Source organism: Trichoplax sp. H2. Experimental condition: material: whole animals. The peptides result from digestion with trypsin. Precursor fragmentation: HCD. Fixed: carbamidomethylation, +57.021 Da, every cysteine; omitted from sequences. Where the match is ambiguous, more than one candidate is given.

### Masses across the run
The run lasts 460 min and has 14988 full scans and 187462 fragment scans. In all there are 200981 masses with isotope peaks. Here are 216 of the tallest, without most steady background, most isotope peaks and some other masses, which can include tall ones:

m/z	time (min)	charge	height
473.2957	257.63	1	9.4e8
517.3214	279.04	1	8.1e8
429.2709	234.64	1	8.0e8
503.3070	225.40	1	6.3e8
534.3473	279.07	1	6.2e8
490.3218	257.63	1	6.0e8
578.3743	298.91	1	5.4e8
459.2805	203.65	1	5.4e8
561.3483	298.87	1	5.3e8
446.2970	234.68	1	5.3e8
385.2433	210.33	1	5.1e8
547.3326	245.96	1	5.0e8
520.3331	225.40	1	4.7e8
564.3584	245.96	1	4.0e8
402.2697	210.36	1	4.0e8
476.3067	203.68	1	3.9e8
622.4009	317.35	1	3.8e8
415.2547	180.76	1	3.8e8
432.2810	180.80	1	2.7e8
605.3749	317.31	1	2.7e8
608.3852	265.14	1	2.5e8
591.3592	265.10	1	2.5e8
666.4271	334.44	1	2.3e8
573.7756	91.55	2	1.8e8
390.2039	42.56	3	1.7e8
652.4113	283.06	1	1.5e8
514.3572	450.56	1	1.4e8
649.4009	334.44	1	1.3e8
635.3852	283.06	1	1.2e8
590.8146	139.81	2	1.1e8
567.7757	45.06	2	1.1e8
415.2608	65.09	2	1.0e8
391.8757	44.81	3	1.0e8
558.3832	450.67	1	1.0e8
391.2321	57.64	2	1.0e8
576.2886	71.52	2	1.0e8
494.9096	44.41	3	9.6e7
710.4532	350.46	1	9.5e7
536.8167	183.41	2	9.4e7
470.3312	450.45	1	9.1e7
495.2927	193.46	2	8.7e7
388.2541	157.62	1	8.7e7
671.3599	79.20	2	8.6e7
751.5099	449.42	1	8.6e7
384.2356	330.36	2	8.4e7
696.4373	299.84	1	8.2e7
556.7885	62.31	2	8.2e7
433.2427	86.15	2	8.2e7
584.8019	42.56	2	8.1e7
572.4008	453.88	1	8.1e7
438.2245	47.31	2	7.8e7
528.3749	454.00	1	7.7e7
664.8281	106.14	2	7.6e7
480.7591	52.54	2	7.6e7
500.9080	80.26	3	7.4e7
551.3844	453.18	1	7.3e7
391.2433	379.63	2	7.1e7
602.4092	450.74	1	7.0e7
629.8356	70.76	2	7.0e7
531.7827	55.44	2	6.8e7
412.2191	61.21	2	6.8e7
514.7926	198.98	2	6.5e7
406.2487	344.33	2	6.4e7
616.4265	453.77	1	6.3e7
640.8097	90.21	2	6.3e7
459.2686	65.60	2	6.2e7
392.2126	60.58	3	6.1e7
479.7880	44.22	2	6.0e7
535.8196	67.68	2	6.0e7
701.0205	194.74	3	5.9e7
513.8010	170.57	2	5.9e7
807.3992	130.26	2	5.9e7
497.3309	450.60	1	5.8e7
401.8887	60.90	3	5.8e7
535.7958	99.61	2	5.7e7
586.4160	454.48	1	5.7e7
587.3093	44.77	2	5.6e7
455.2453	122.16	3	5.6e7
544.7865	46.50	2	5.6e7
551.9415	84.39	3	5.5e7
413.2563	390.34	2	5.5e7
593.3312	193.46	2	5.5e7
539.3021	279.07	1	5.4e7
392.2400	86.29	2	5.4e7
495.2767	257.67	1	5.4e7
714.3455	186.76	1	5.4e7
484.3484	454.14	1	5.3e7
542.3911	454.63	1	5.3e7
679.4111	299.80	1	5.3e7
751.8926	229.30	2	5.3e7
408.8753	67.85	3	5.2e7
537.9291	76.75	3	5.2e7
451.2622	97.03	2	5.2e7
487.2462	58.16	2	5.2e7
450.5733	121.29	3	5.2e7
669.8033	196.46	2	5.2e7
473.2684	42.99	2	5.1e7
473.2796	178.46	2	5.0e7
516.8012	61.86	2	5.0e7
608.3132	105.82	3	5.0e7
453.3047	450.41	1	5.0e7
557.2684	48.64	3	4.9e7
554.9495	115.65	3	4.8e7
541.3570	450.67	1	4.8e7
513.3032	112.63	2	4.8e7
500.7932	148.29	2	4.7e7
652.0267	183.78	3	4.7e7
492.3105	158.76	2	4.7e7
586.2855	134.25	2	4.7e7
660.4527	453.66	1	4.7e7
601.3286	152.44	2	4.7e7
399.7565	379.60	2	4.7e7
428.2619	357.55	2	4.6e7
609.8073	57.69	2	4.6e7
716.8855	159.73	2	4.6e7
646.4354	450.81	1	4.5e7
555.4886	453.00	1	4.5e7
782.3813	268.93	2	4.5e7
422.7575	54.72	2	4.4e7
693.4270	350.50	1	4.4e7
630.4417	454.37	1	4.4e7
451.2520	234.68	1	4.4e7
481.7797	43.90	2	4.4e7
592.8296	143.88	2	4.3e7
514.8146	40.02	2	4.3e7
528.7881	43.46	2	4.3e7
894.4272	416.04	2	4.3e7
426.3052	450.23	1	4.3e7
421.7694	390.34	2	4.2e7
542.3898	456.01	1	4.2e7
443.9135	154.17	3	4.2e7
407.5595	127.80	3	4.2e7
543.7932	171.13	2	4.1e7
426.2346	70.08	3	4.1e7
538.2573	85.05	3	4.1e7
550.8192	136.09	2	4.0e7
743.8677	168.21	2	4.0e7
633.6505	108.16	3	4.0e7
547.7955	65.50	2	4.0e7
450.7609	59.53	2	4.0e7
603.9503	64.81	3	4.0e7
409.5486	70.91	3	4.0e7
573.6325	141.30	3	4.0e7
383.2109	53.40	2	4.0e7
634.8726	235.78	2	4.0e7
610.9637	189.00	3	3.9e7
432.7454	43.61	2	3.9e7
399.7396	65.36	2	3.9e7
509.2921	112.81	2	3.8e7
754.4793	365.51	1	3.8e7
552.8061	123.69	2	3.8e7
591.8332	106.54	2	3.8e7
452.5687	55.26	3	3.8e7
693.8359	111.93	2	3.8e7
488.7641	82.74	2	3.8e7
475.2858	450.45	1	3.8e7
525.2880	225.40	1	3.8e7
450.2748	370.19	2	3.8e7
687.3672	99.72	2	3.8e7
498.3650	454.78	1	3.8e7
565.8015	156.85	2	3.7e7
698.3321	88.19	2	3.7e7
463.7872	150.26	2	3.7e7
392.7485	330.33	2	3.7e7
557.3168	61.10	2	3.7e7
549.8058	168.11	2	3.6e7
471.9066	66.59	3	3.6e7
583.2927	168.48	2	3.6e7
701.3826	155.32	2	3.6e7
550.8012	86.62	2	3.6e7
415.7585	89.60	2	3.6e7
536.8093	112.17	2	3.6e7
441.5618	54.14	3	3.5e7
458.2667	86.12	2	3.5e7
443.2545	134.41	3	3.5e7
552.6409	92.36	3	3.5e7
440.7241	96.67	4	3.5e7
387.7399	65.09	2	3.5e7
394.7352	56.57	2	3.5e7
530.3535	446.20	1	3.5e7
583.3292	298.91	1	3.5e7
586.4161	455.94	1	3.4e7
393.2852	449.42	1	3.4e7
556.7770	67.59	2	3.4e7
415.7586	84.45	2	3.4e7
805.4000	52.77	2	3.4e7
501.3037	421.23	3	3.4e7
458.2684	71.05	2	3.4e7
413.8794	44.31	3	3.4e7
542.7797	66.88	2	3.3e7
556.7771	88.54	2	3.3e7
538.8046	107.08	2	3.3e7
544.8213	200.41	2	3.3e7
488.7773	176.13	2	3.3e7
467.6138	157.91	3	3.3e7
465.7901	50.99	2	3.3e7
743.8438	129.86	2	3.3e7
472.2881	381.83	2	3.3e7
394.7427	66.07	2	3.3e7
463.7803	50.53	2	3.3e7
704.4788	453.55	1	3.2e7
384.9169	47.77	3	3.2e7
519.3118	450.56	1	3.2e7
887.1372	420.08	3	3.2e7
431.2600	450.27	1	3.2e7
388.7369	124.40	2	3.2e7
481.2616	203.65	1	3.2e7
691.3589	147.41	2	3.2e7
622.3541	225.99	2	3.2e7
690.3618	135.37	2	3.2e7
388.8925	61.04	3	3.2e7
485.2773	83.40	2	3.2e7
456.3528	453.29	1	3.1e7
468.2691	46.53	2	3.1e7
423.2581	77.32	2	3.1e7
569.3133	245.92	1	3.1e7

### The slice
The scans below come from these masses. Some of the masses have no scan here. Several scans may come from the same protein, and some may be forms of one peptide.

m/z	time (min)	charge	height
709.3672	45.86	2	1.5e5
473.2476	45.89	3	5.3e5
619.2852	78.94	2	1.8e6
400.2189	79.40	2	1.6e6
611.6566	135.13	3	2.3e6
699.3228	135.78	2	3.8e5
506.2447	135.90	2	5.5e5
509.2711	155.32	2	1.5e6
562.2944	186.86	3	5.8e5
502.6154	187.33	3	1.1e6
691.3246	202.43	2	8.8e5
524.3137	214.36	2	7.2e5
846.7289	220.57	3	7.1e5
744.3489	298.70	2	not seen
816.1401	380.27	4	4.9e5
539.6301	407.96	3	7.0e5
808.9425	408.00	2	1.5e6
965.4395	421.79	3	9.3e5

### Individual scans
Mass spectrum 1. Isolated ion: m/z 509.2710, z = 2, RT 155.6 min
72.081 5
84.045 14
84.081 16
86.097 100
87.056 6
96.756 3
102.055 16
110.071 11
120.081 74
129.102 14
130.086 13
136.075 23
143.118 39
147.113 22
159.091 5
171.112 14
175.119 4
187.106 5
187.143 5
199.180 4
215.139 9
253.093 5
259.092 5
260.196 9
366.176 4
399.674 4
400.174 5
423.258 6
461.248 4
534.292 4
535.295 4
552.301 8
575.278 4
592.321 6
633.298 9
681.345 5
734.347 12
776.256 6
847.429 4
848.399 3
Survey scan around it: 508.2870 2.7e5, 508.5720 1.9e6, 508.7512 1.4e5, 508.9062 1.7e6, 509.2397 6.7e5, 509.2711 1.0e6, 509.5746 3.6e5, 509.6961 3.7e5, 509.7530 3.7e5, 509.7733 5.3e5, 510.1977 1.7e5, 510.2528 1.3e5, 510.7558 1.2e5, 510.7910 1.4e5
Interpreted peaks: 147.113 -> y1; 461.248 -> y3; 633.298 -> y5; 734.347 -> y6; 847.429 -> y7; 171.112 -> b2; 129.102 -> y1-H2O; 130.086 -> y1-NH3; 143.118 -> a2; 187.143 -> internal LT-CO; 215.139 -> internal LT; 84.045 -> Q-NH3 immonium; 84.081 -> K-NH3 immonium; 86.097 -> L/I immonium; 159.091 -> W immonium
Candidates:
- GLLTGDWQK	confident
Apparently also in the isolation window: LDHSENFEEYLK [z=3] - 260.196 -> y2; 366.176 -> b3; 423.258 -> y3; 552.301 -> y4; 681.345 -> y5

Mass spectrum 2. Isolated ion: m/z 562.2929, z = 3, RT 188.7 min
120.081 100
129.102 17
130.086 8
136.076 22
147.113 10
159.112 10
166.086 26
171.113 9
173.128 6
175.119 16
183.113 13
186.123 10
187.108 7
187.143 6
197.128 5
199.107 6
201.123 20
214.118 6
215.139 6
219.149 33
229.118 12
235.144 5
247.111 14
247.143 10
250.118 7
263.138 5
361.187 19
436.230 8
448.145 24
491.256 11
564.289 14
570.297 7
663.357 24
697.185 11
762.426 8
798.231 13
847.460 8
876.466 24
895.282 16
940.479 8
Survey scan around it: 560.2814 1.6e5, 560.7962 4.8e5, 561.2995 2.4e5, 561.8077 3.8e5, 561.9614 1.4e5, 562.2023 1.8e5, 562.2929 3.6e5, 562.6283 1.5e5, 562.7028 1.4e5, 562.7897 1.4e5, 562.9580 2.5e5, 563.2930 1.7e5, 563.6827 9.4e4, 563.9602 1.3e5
Interpreted peaks: 175.119 -> y1; 940.479 -> y8; 570.297 -> y11²⁺; 247.111 -> b2; 186.123 -> y3-H2O²⁺; 183.113 -> b2-CH4SO
Candidates:
- VM(ox)VSLGAAN(deam)GEHLLTR	possible

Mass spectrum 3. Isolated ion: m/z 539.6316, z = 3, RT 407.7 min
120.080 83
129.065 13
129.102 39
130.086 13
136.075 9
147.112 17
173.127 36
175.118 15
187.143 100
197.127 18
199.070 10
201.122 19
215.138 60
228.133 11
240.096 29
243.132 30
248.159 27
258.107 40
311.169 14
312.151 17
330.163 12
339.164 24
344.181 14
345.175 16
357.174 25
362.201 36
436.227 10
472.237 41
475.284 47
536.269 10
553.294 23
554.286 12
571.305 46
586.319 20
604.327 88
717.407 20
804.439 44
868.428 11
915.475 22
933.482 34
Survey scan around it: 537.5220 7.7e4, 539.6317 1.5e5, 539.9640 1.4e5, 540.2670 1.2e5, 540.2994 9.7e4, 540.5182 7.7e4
Interpreted peaks: 147.112 -> y1; 248.159 -> y2; 362.201 -> y3; 475.284 -> y4; 604.327 -> y5; 717.407 -> y6; 804.439 -> y7; 933.482 -> y8; 215.138 -> b2; 344.181 -> b3; 472.237 -> b4; 571.305 -> b5; 129.102 -> y1-H2O; 130.086 -> y1-NH3; 345.175 -> y3-NH3; 586.319 -> y5-H2O; 915.475 -> y8-H2O; 197.127 -> b2-H2O; 553.294 -> b5-H2O; 187.143 -> a2; 173.127 -> internal SI-CO; 201.122 -> internal SI; 228.133 -> internal QV; 240.096 -> internal EQ-H2O; 243.132 -> internal IE; 258.107 -> internal EQ; 312.151 -> internal IES-H2O; 330.163 -> internal IES; 339.164 -> internal EQV-H2O; 357.174 -> internal EQV
Candidates:
- TIEQVIESIELNTK	confident

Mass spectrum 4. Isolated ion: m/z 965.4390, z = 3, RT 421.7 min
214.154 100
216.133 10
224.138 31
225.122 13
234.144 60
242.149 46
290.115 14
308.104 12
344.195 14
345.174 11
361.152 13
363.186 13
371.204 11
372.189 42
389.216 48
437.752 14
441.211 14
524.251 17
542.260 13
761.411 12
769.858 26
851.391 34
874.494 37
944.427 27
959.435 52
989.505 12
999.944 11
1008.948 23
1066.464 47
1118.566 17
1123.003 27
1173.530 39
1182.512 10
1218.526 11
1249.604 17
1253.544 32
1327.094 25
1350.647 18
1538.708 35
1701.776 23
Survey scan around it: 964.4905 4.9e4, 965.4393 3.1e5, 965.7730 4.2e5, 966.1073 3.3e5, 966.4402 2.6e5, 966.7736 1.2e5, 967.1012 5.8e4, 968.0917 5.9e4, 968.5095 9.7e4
Interpreted peaks: 234.144 -> y2; 363.186 -> y3; 761.411 -> y6; 874.494 -> y7; 437.752 -> y7²⁺; 1118.566 -> y9; 1249.604 -> y10; 1350.647 -> y11; 1538.708 -> y13; 769.858 -> y13²⁺; 1701.776 -> y14; 851.391 -> y14²⁺; 944.427 -> y15²⁺; 1008.948 -> y16²⁺; 1066.464 -> y17²⁺; 1123.003 -> y18²⁺; 1173.530 -> y19²⁺; 1253.544 -> y20²⁺; 242.149 -> b2; 389.216 -> b3; 216.133 -> y2-H2O; 345.174 -> y3-H2O; 999.944 -> y16-H2O²⁺; 224.138 -> b2-H2O; 225.122 -> b2-NH3; 371.204 -> b3-H2O; 372.189 -> b3-NH3; 214.154 -> a2; 959.435 -> prec-H2O³⁺; 290.115 -> internal GMT; 308.104 -> internal FC
Candidates:
- QLFCTLDEWYGMTMEDIRELESK	confident

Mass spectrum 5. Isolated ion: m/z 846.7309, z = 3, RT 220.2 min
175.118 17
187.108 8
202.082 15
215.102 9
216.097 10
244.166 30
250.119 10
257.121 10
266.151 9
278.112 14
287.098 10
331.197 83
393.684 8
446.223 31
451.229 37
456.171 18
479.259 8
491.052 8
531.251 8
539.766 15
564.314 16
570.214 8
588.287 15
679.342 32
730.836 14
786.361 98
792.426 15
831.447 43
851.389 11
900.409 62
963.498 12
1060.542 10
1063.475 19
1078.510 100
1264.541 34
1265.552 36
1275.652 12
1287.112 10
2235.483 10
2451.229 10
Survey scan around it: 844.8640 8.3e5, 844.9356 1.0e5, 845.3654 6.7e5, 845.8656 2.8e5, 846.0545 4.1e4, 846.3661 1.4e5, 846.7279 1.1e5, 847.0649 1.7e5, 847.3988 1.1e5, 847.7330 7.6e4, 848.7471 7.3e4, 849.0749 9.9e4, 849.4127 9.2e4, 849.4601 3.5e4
Interpreted peaks: 331.197 -> y3; 446.223 -> y4; 786.361 -> y7; 393.684 -> y7²⁺; 900.409 -> y8; 1063.475 -> y9; 1264.541 -> y11; 730.836 -> y13²⁺; 215.102 -> b2; 451.229 -> b4; 564.314 -> b5; 679.342 -> b6; 792.426 -> b7; 963.498 -> b9; 1078.510 -> b10; 539.766 -> b10²⁺; 588.287 -> b11²⁺; 831.447 -> b8-H2O; 531.251 -> b10-NH3²⁺; 187.108 -> a2; 202.082 -> internal SN; 250.119 -> internal NY-CO; 278.112 -> internal NY; 287.098 -> internal GND; 456.171 -> internal PNED; 479.259 -> internal HIDI; 1265.552 -> y11 isotope
Candidates:
- DVVHIDIGNDPVSNYNPNEDPSK	confident

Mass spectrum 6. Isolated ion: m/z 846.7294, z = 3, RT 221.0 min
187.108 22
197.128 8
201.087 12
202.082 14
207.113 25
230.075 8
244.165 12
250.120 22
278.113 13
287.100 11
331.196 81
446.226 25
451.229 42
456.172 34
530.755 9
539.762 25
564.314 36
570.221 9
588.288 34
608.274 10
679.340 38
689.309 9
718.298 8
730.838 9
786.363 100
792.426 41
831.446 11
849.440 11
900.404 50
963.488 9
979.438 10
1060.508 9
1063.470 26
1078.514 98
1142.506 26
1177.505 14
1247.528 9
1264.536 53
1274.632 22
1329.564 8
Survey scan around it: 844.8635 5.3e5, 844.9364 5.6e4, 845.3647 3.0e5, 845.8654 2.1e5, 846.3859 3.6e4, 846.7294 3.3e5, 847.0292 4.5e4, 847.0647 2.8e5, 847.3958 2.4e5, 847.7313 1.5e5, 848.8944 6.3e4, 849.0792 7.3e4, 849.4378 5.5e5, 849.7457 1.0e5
Same precursor as scan 5. The peaks in common include that scan's b11²⁺, y3, y4, y7, y8, y9, y11 and y13²⁺.
Interpreted peaks: 331.196 -> y3; 446.226 -> y4; 689.309 -> y6; 786.363 -> y7; 900.404 -> y8; 1063.470 -> y9; 1177.505 -> y10; 1264.536 -> y11; 730.838 -> y13²⁺; 451.229 -> b4; 564.314 -> b5; 679.340 -> b6; 792.426 -> b7; 849.440 -> b8; 963.488 -> b9; 1078.514 -> b10; 539.762 -> b10²⁺; 588.288 -> b11²⁺; 1274.632 -> b12; 1247.528 -> y11-NH3; 1060.508 -> b10-H2O; 530.755 -> b10-H2O²⁺; 187.108 -> a2; 197.128 -> internal PV; 202.082 -> internal SN; 230.075 -> internal ND; 250.120 -> internal NY-CO; 278.113 -> internal NY; 287.100 -> internal GND; 456.172 -> internal PNED
Candidates:
- DVVHIDIGNDPVSNYNPNEDPSK	confident

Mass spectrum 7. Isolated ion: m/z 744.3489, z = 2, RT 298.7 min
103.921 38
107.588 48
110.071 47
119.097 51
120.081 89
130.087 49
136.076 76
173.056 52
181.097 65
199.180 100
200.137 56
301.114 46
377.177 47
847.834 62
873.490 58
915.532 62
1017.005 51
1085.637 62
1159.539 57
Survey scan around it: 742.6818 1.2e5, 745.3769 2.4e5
Interpreted peaks: 1159.539 -> y12; 173.056 -> b2; 130.087 -> y1-NH3; 120.081 -> F immonium
Candidates:
- GDRGEQGFAGDPGPK	unlikely

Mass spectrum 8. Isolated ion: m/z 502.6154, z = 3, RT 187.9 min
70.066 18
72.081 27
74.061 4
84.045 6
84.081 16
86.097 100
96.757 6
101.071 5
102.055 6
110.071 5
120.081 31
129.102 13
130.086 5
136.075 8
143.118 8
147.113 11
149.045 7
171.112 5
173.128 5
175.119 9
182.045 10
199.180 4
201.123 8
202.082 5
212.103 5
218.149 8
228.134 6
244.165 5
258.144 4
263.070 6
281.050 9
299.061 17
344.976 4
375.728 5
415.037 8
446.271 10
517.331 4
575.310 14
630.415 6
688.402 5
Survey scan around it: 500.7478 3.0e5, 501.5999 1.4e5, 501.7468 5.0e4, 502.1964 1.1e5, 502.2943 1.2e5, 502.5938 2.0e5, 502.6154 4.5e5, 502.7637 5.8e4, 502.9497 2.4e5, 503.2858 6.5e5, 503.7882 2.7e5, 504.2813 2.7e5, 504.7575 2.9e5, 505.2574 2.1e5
Interpreted peaks: 175.119 -> y1; 446.271 -> y4; 575.310 -> y5; 688.402 -> y6; 173.128 -> internal SI-CO; 201.123 -> internal SI; 72.081 -> V immonium; 84.045 -> E-H2O immonium; 84.081 -> K-NH3 immonium; 86.097 -> L/I immonium; 101.071 -> Q immonium; 102.055 -> E immonium; 120.081 -> F immonium
Candidates:
- SQDKVFIIESIAR	probable

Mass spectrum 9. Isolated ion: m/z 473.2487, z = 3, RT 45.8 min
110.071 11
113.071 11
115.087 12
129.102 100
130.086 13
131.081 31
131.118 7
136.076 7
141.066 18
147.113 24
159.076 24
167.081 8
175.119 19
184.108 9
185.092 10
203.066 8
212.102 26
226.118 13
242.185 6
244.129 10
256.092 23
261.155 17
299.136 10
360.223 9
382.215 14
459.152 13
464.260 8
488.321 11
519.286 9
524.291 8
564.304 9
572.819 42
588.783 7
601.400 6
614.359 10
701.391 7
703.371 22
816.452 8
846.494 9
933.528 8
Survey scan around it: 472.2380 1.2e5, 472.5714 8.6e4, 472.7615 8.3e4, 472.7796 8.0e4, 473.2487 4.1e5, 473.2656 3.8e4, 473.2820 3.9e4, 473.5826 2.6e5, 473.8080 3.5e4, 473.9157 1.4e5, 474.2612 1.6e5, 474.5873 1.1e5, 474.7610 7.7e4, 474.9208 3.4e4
Interpreted peaks: 147.113 -> y1; 261.155 -> y2; 131.081 -> y2²⁺; 360.223 -> y3; 488.321 -> y4; 601.400 -> y5; 846.494 -> y8; 933.528 -> y9; 524.291 -> y10²⁺; 572.819 -> y11²⁺; 382.215 -> y11³⁺; 159.076 -> b2; 129.102 -> y1-H2O; 130.086 -> y1-NH3; 244.129 -> y2-NH3; 564.304 -> y11-NH3²⁺; 141.066 -> b2-H2O; 256.092 -> b3-H2O; 184.108 -> internal PN-CO; 203.066 -> internal SD; 212.102 -> internal PN; 242.185 -> internal IK; 299.136 -> internal PNS
Candidates:
- ASDPNSSSAIKVNK	confident

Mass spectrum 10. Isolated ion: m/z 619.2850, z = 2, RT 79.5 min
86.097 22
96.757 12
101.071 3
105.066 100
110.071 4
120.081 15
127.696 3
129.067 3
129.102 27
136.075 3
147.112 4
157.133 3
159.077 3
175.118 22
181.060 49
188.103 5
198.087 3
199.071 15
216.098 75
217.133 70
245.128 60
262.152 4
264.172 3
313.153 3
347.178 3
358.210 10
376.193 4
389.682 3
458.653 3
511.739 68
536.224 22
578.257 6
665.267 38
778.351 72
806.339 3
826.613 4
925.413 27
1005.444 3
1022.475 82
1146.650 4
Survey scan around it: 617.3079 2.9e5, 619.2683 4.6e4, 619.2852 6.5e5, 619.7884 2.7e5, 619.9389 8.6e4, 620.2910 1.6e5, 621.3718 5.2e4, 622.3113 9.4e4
Interpreted peaks: 175.118 -> y1; 262.152 -> y2; 376.193 -> y3; 536.224 -> y4; 665.267 -> y5; 778.351 -> y6; 389.682 -> y6²⁺; 925.413 -> y7; 1022.475 -> y8; 511.739 -> y8²⁺; 216.098 -> b2; 313.153 -> b3; 245.128 -> y2-NH3; 1005.444 -> y8-NH3; 198.087 -> b2-H2O; 199.071 -> b2-NH3; 188.103 -> a2; 358.210 -> internal PFI; 86.097 -> L/I immonium; 101.071 -> Q immonium; 120.081 -> F immonium
Candidates:
- SQPFIECNSR	confident

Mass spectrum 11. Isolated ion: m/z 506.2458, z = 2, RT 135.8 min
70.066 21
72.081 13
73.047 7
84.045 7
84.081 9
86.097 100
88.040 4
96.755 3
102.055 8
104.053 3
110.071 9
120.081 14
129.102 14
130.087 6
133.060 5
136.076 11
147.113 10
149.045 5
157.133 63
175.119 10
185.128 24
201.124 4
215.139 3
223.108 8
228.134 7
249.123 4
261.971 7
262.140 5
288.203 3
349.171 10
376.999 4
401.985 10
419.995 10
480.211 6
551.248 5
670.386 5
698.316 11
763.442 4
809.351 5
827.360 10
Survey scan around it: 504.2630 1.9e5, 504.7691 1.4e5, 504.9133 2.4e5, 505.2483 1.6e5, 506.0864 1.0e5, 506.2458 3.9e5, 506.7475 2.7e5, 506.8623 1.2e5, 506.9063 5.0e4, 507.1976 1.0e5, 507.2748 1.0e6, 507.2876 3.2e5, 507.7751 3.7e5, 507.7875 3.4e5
Interpreted peaks: 147.113 -> y1; 262.140 -> y2; 349.171 -> y3; 480.211 -> y4; 551.248 -> y5; 698.316 -> y6; 827.360 -> y7; 185.128 -> b2; 129.102 -> y1-H2O; 130.087 -> y1-NH3; 809.351 -> y7-H2O; 157.133 -> a2; 84.045 -> E-H2O immonium; 84.081 -> K-NH3 immonium; 86.097 -> L/I immonium; 88.040 -> D immonium; 102.055 -> E immonium; 104.053 -> M immonium; 120.081 -> F immonium
Candidates:
- ALEFAMSDK	confident

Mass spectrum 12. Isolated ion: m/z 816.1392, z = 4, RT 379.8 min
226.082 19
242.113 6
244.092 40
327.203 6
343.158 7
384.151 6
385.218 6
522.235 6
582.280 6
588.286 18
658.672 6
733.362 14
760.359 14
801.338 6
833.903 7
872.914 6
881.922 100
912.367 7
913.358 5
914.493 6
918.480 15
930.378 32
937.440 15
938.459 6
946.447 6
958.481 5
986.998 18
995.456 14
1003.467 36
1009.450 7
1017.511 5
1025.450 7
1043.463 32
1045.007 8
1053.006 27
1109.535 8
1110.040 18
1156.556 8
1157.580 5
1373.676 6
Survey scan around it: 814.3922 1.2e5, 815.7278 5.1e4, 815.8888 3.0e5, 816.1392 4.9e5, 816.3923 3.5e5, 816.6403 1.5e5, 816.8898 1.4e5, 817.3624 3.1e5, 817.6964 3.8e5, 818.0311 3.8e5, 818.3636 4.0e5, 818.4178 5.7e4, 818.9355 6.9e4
Interpreted peaks: 385.218 -> y3; 733.362 -> y6; 918.480 -> y8; 881.922 -> y15²⁺; 588.286 -> y15³⁺; 946.447 -> y16²⁺; 1003.467 -> y17²⁺; 1053.006 -> y18²⁺; 1109.535 -> y19²⁺; 244.092 -> b2; 801.338 -> b9; 930.378 -> b10; 1043.463 -> b11; 1156.556 -> b12; 872.914 -> y15-H2O²⁺; 937.440 -> y16-H2O²⁺; 1157.580 -> y20-NH3²⁺; 226.082 -> b2-H2O; 384.151 -> b4-H2O; 912.367 -> b10-H2O; 913.358 -> b10-NH3; 1025.450 -> b11-H2O; 327.203 -> internal LVN; 343.158 -> internal VNE; 1110.040 -> y19²⁺ isotope
Candidates:
- NETGGGEGVEILVNEPFENDELGKGQYTHK via the M+1 peak	probable

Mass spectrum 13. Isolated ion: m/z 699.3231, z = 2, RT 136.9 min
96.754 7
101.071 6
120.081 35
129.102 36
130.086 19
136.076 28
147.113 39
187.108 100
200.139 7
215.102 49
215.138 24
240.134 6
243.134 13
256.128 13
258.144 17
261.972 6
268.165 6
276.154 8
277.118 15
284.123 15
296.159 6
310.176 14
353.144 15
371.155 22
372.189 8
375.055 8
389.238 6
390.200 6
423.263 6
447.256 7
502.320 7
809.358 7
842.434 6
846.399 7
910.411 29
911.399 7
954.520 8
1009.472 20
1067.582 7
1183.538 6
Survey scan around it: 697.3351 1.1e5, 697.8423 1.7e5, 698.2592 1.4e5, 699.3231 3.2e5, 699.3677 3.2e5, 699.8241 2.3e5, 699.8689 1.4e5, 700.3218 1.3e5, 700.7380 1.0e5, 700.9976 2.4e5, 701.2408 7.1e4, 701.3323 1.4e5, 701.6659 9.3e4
Interpreted peaks: 147.113 -> y1; 809.358 -> y6; 910.411 -> y7; 1009.472 -> y8; 1183.538 -> y10; 215.102 -> b2; 129.102 -> y1-H2O; 130.086 -> y1-NH3; 372.189 -> y3-NH3; 284.123 -> b3-H2O; 371.155 -> b4-H2O; 187.108 -> a2; 101.071 -> Q immonium
Candidates:
- DVSSVTSWM(ox)QNK	probable

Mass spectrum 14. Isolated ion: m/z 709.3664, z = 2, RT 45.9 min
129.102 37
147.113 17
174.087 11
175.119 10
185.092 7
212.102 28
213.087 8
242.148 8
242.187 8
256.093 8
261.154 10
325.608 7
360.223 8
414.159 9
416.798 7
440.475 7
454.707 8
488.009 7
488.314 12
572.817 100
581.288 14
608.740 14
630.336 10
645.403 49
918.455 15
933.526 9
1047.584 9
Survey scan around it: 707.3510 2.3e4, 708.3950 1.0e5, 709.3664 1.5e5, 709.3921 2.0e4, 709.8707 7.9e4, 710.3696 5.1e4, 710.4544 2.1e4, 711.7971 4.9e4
Same neutral mass as scan 9, at another charge and at about the same time. The peaks in common include scan 9's y1, y2, y3, y4, y9 and y11²⁺.
Interpreted peaks: 147.113 -> y1; 261.154 -> y2; 360.223 -> y3; 488.314 -> y4; 933.526 -> y9; 1047.584 -> y10; 572.817 -> y11²⁺; 630.336 -> y12²⁺; 129.102 -> y1-H2O; 256.093 -> b3-H2O; 185.092 -> internal DP-CO; 212.102 -> internal PN; 213.087 -> internal DP; 242.187 -> internal IK; 414.159 -> internal SDPN
Candidates:
- ASDPNSSSAIKVNK	confident

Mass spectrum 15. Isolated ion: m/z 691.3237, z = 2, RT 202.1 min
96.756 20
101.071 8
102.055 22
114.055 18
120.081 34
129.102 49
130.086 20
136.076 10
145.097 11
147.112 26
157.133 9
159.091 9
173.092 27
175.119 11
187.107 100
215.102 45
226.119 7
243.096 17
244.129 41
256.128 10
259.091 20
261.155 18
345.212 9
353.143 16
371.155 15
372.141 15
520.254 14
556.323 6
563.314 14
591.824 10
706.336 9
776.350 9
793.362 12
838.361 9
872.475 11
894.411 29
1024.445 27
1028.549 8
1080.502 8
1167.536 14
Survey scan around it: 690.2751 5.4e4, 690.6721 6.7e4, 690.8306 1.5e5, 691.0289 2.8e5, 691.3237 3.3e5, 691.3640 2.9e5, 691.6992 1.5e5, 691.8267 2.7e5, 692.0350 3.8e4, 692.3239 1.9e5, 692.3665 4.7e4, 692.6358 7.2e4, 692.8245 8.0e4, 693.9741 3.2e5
Compared with scan 13, this peptide measures about 16.00 Da lighter. Shared peaks include scan 13's b2 and y1. Shifted by that mass: that scan's y6 to 793.362, y7 to 894.411, y10 to 1167.536.
Interpreted peaks: 147.112 -> y1; 261.155 -> y2; 520.254 -> y4; 706.336 -> y5; 793.362 -> y6; 894.411 -> y7; 1080.502 -> y9; 1167.536 -> y10; 215.102 -> b2; 129.102 -> y1-H2O; 130.086 -> y1-NH3; 244.129 -> y2-NH3; 371.155 -> b4-H2O; 187.107 -> a2; 101.071 -> Q immonium; 159.091 -> W immonium
Candidates:
- DVSSVTSWMQNK	confident

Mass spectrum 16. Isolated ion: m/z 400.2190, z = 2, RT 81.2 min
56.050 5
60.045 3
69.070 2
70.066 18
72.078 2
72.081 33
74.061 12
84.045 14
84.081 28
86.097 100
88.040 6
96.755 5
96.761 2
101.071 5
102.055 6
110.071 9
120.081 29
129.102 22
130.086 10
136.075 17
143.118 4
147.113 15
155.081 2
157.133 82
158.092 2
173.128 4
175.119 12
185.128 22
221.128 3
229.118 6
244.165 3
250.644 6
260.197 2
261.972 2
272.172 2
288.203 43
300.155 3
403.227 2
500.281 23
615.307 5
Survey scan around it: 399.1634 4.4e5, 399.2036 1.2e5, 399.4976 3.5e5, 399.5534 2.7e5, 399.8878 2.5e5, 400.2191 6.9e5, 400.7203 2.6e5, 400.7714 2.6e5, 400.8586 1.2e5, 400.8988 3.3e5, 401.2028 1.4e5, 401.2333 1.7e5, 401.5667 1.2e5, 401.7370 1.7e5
Interpreted peaks: 175.119 -> y1; 288.203 -> y2; 403.227 -> y3; 500.281 -> y4; 250.644 -> y4²⁺; 615.307 -> y5; 185.128 -> b2; 300.155 -> b3; 158.092 -> y1-NH3; 157.133 -> a2; 229.118 -> internal ID; 70.066 -> P immonium; 86.097 -> L/I immonium; 88.040 -> D immonium
Candidates:
- AIDPDLR	confident

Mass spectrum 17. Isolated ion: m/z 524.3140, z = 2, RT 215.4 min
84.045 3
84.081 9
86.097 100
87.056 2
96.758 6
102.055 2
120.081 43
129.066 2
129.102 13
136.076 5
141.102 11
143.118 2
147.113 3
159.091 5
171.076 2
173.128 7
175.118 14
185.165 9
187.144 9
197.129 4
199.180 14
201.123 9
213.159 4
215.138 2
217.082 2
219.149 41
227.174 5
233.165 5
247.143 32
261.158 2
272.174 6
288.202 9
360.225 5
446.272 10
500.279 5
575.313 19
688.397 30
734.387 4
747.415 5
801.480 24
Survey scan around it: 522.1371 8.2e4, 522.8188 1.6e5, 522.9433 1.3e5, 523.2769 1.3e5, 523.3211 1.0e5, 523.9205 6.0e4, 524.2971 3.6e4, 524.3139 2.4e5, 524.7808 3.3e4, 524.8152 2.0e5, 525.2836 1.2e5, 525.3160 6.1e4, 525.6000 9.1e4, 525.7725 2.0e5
Relative to scan 8, the neutral mass is about 458.21 Da lighter. Recurring here: scan 8's y1, y4, y5 and y6.
Interpreted peaks: 175.118 -> y1; 446.272 -> y4; 575.313 -> y5; 688.397 -> y6; 801.480 -> y7; 247.143 -> b2; 360.225 -> b3; 219.149 -> a2; 173.128 -> internal SI-CO; 199.180 -> internal II-CO; 201.123 -> internal SI; 217.082 -> internal ES; 227.174 -> internal II; 233.165 -> internal FI-CO; 261.158 -> internal FI; 84.045 -> E-H2O immonium; 86.097 -> L/I immonium; 102.055 -> E immonium; 120.081 -> F immonium
Candidates:
- VFIIESIAR	confident

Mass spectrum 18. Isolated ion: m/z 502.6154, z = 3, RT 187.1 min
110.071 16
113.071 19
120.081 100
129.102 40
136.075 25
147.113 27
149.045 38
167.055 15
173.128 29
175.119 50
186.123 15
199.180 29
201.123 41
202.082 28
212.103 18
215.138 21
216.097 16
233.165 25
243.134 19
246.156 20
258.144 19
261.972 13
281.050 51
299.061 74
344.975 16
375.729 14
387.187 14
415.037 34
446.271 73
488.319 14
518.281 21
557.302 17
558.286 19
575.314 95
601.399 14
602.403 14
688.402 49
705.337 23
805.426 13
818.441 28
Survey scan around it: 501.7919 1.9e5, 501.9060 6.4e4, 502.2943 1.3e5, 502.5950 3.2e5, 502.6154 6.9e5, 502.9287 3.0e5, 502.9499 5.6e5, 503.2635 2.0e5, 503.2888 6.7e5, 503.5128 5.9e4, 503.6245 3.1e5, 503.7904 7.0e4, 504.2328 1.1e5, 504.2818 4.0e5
Same precursor as scan 8. Shared peaks include that scan's y1, y4, y5 and y6.
Interpreted peaks: 175.119 -> y1; 246.156 -> y2; 446.271 -> y4; 575.314 -> y5; 688.402 -> y6; 216.097 -> b2; 558.286 -> b5; 818.441 -> b7; 557.302 -> y5-H2O; 488.319 -> internal KVFI; 120.081 -> F immonium
Candidates:
- SQDKVFIIESIAR	confident

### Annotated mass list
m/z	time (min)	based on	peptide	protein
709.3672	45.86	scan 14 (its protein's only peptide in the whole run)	ASDPNSSSAIKVNK	Ras-related protein Rab-35 (B3S520) (rests on one peptide)
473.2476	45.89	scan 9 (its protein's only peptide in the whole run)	ASDPNSSSAIKVNK	Ras-related protein Rab-35 (B3S520) (rests on one peptide)
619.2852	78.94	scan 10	SQPFIECNSR	Collagen IV NC1 domain-containing protein (B3S7P5)
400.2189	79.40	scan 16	AIDPDLR	Aminopeptidase (B3RRX5)
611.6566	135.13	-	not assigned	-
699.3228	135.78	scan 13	DVSSVTSWM(ox)QNK	Aminopeptidase (B3RRX5)
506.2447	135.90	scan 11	ALEFAMSDK	Aminopeptidase (B3RRX5)
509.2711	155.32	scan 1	GLLTGDWQK	Phosphatidylinositol transfer protein N-terminal domain-containing protein (B3S566)
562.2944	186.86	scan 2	VM(ox)VSLGAAN(deam)GEHLLTR (only a guess)	Aminopeptidase (B3RRX5), if the peptide is right
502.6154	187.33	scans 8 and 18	SQDKVFIIESIAR	Aminopeptidase (B3RRX5)
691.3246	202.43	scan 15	DVSSVTSWMQNK	Aminopeptidase (B3RRX5)
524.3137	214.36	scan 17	VFIIESIAR	Aminopeptidase (B3RRX5)
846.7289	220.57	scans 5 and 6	DVVHIDIGNDPVSNYNPNEDPSK	Phosphatidylinositol transfer protein N-terminal domain-containing protein (B3S566)
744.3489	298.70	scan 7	GDRGEQGFAGDPGPK (only a guess)	Collagen IV NC1 domain-containing protein (B3S7P5), if the peptide is right
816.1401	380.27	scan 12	NETGGGEGVEILVNEPFENDELGKGQYTHK via the M+1 peak	Phosphatidylinositol transfer protein N-terminal domain-containing protein (B3S566)
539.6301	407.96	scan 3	TIEQVIESIELNTK	Aminopeptidase (B3RRX5)
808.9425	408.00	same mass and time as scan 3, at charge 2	TIEQVIESIELNTK	Aminopeptidase (B3RRX5)
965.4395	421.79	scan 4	QLFCTLDEWYGMTMEDIRELESK	Phosphatidylinositol transfer protein N-terminal domain-containing protein (B3S566)

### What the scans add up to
- Scans 1, 4, 5, 6 and 12: 4 peptides of Phosphatidylinositol transfer protein N-terminal domain-containing protein (TRIADDRAFT_59214, B3S566, Trichoplax adhaerens). These scans cover residues 32-61, 129-151, 160-168 and 211-233 of its 280 residues.
- Scans 3, 8, 11, 13, 15, 16, 17 and 18: 6 peptides of Aminopeptidase (TRIADDRAFT_22803, B3RRX5, Trichoplax adhaerens). These scans cover residues 701-707, 758-766, 769-781, 846-859 and 864-875 of its 881 residues. Scan 2 may belong here too.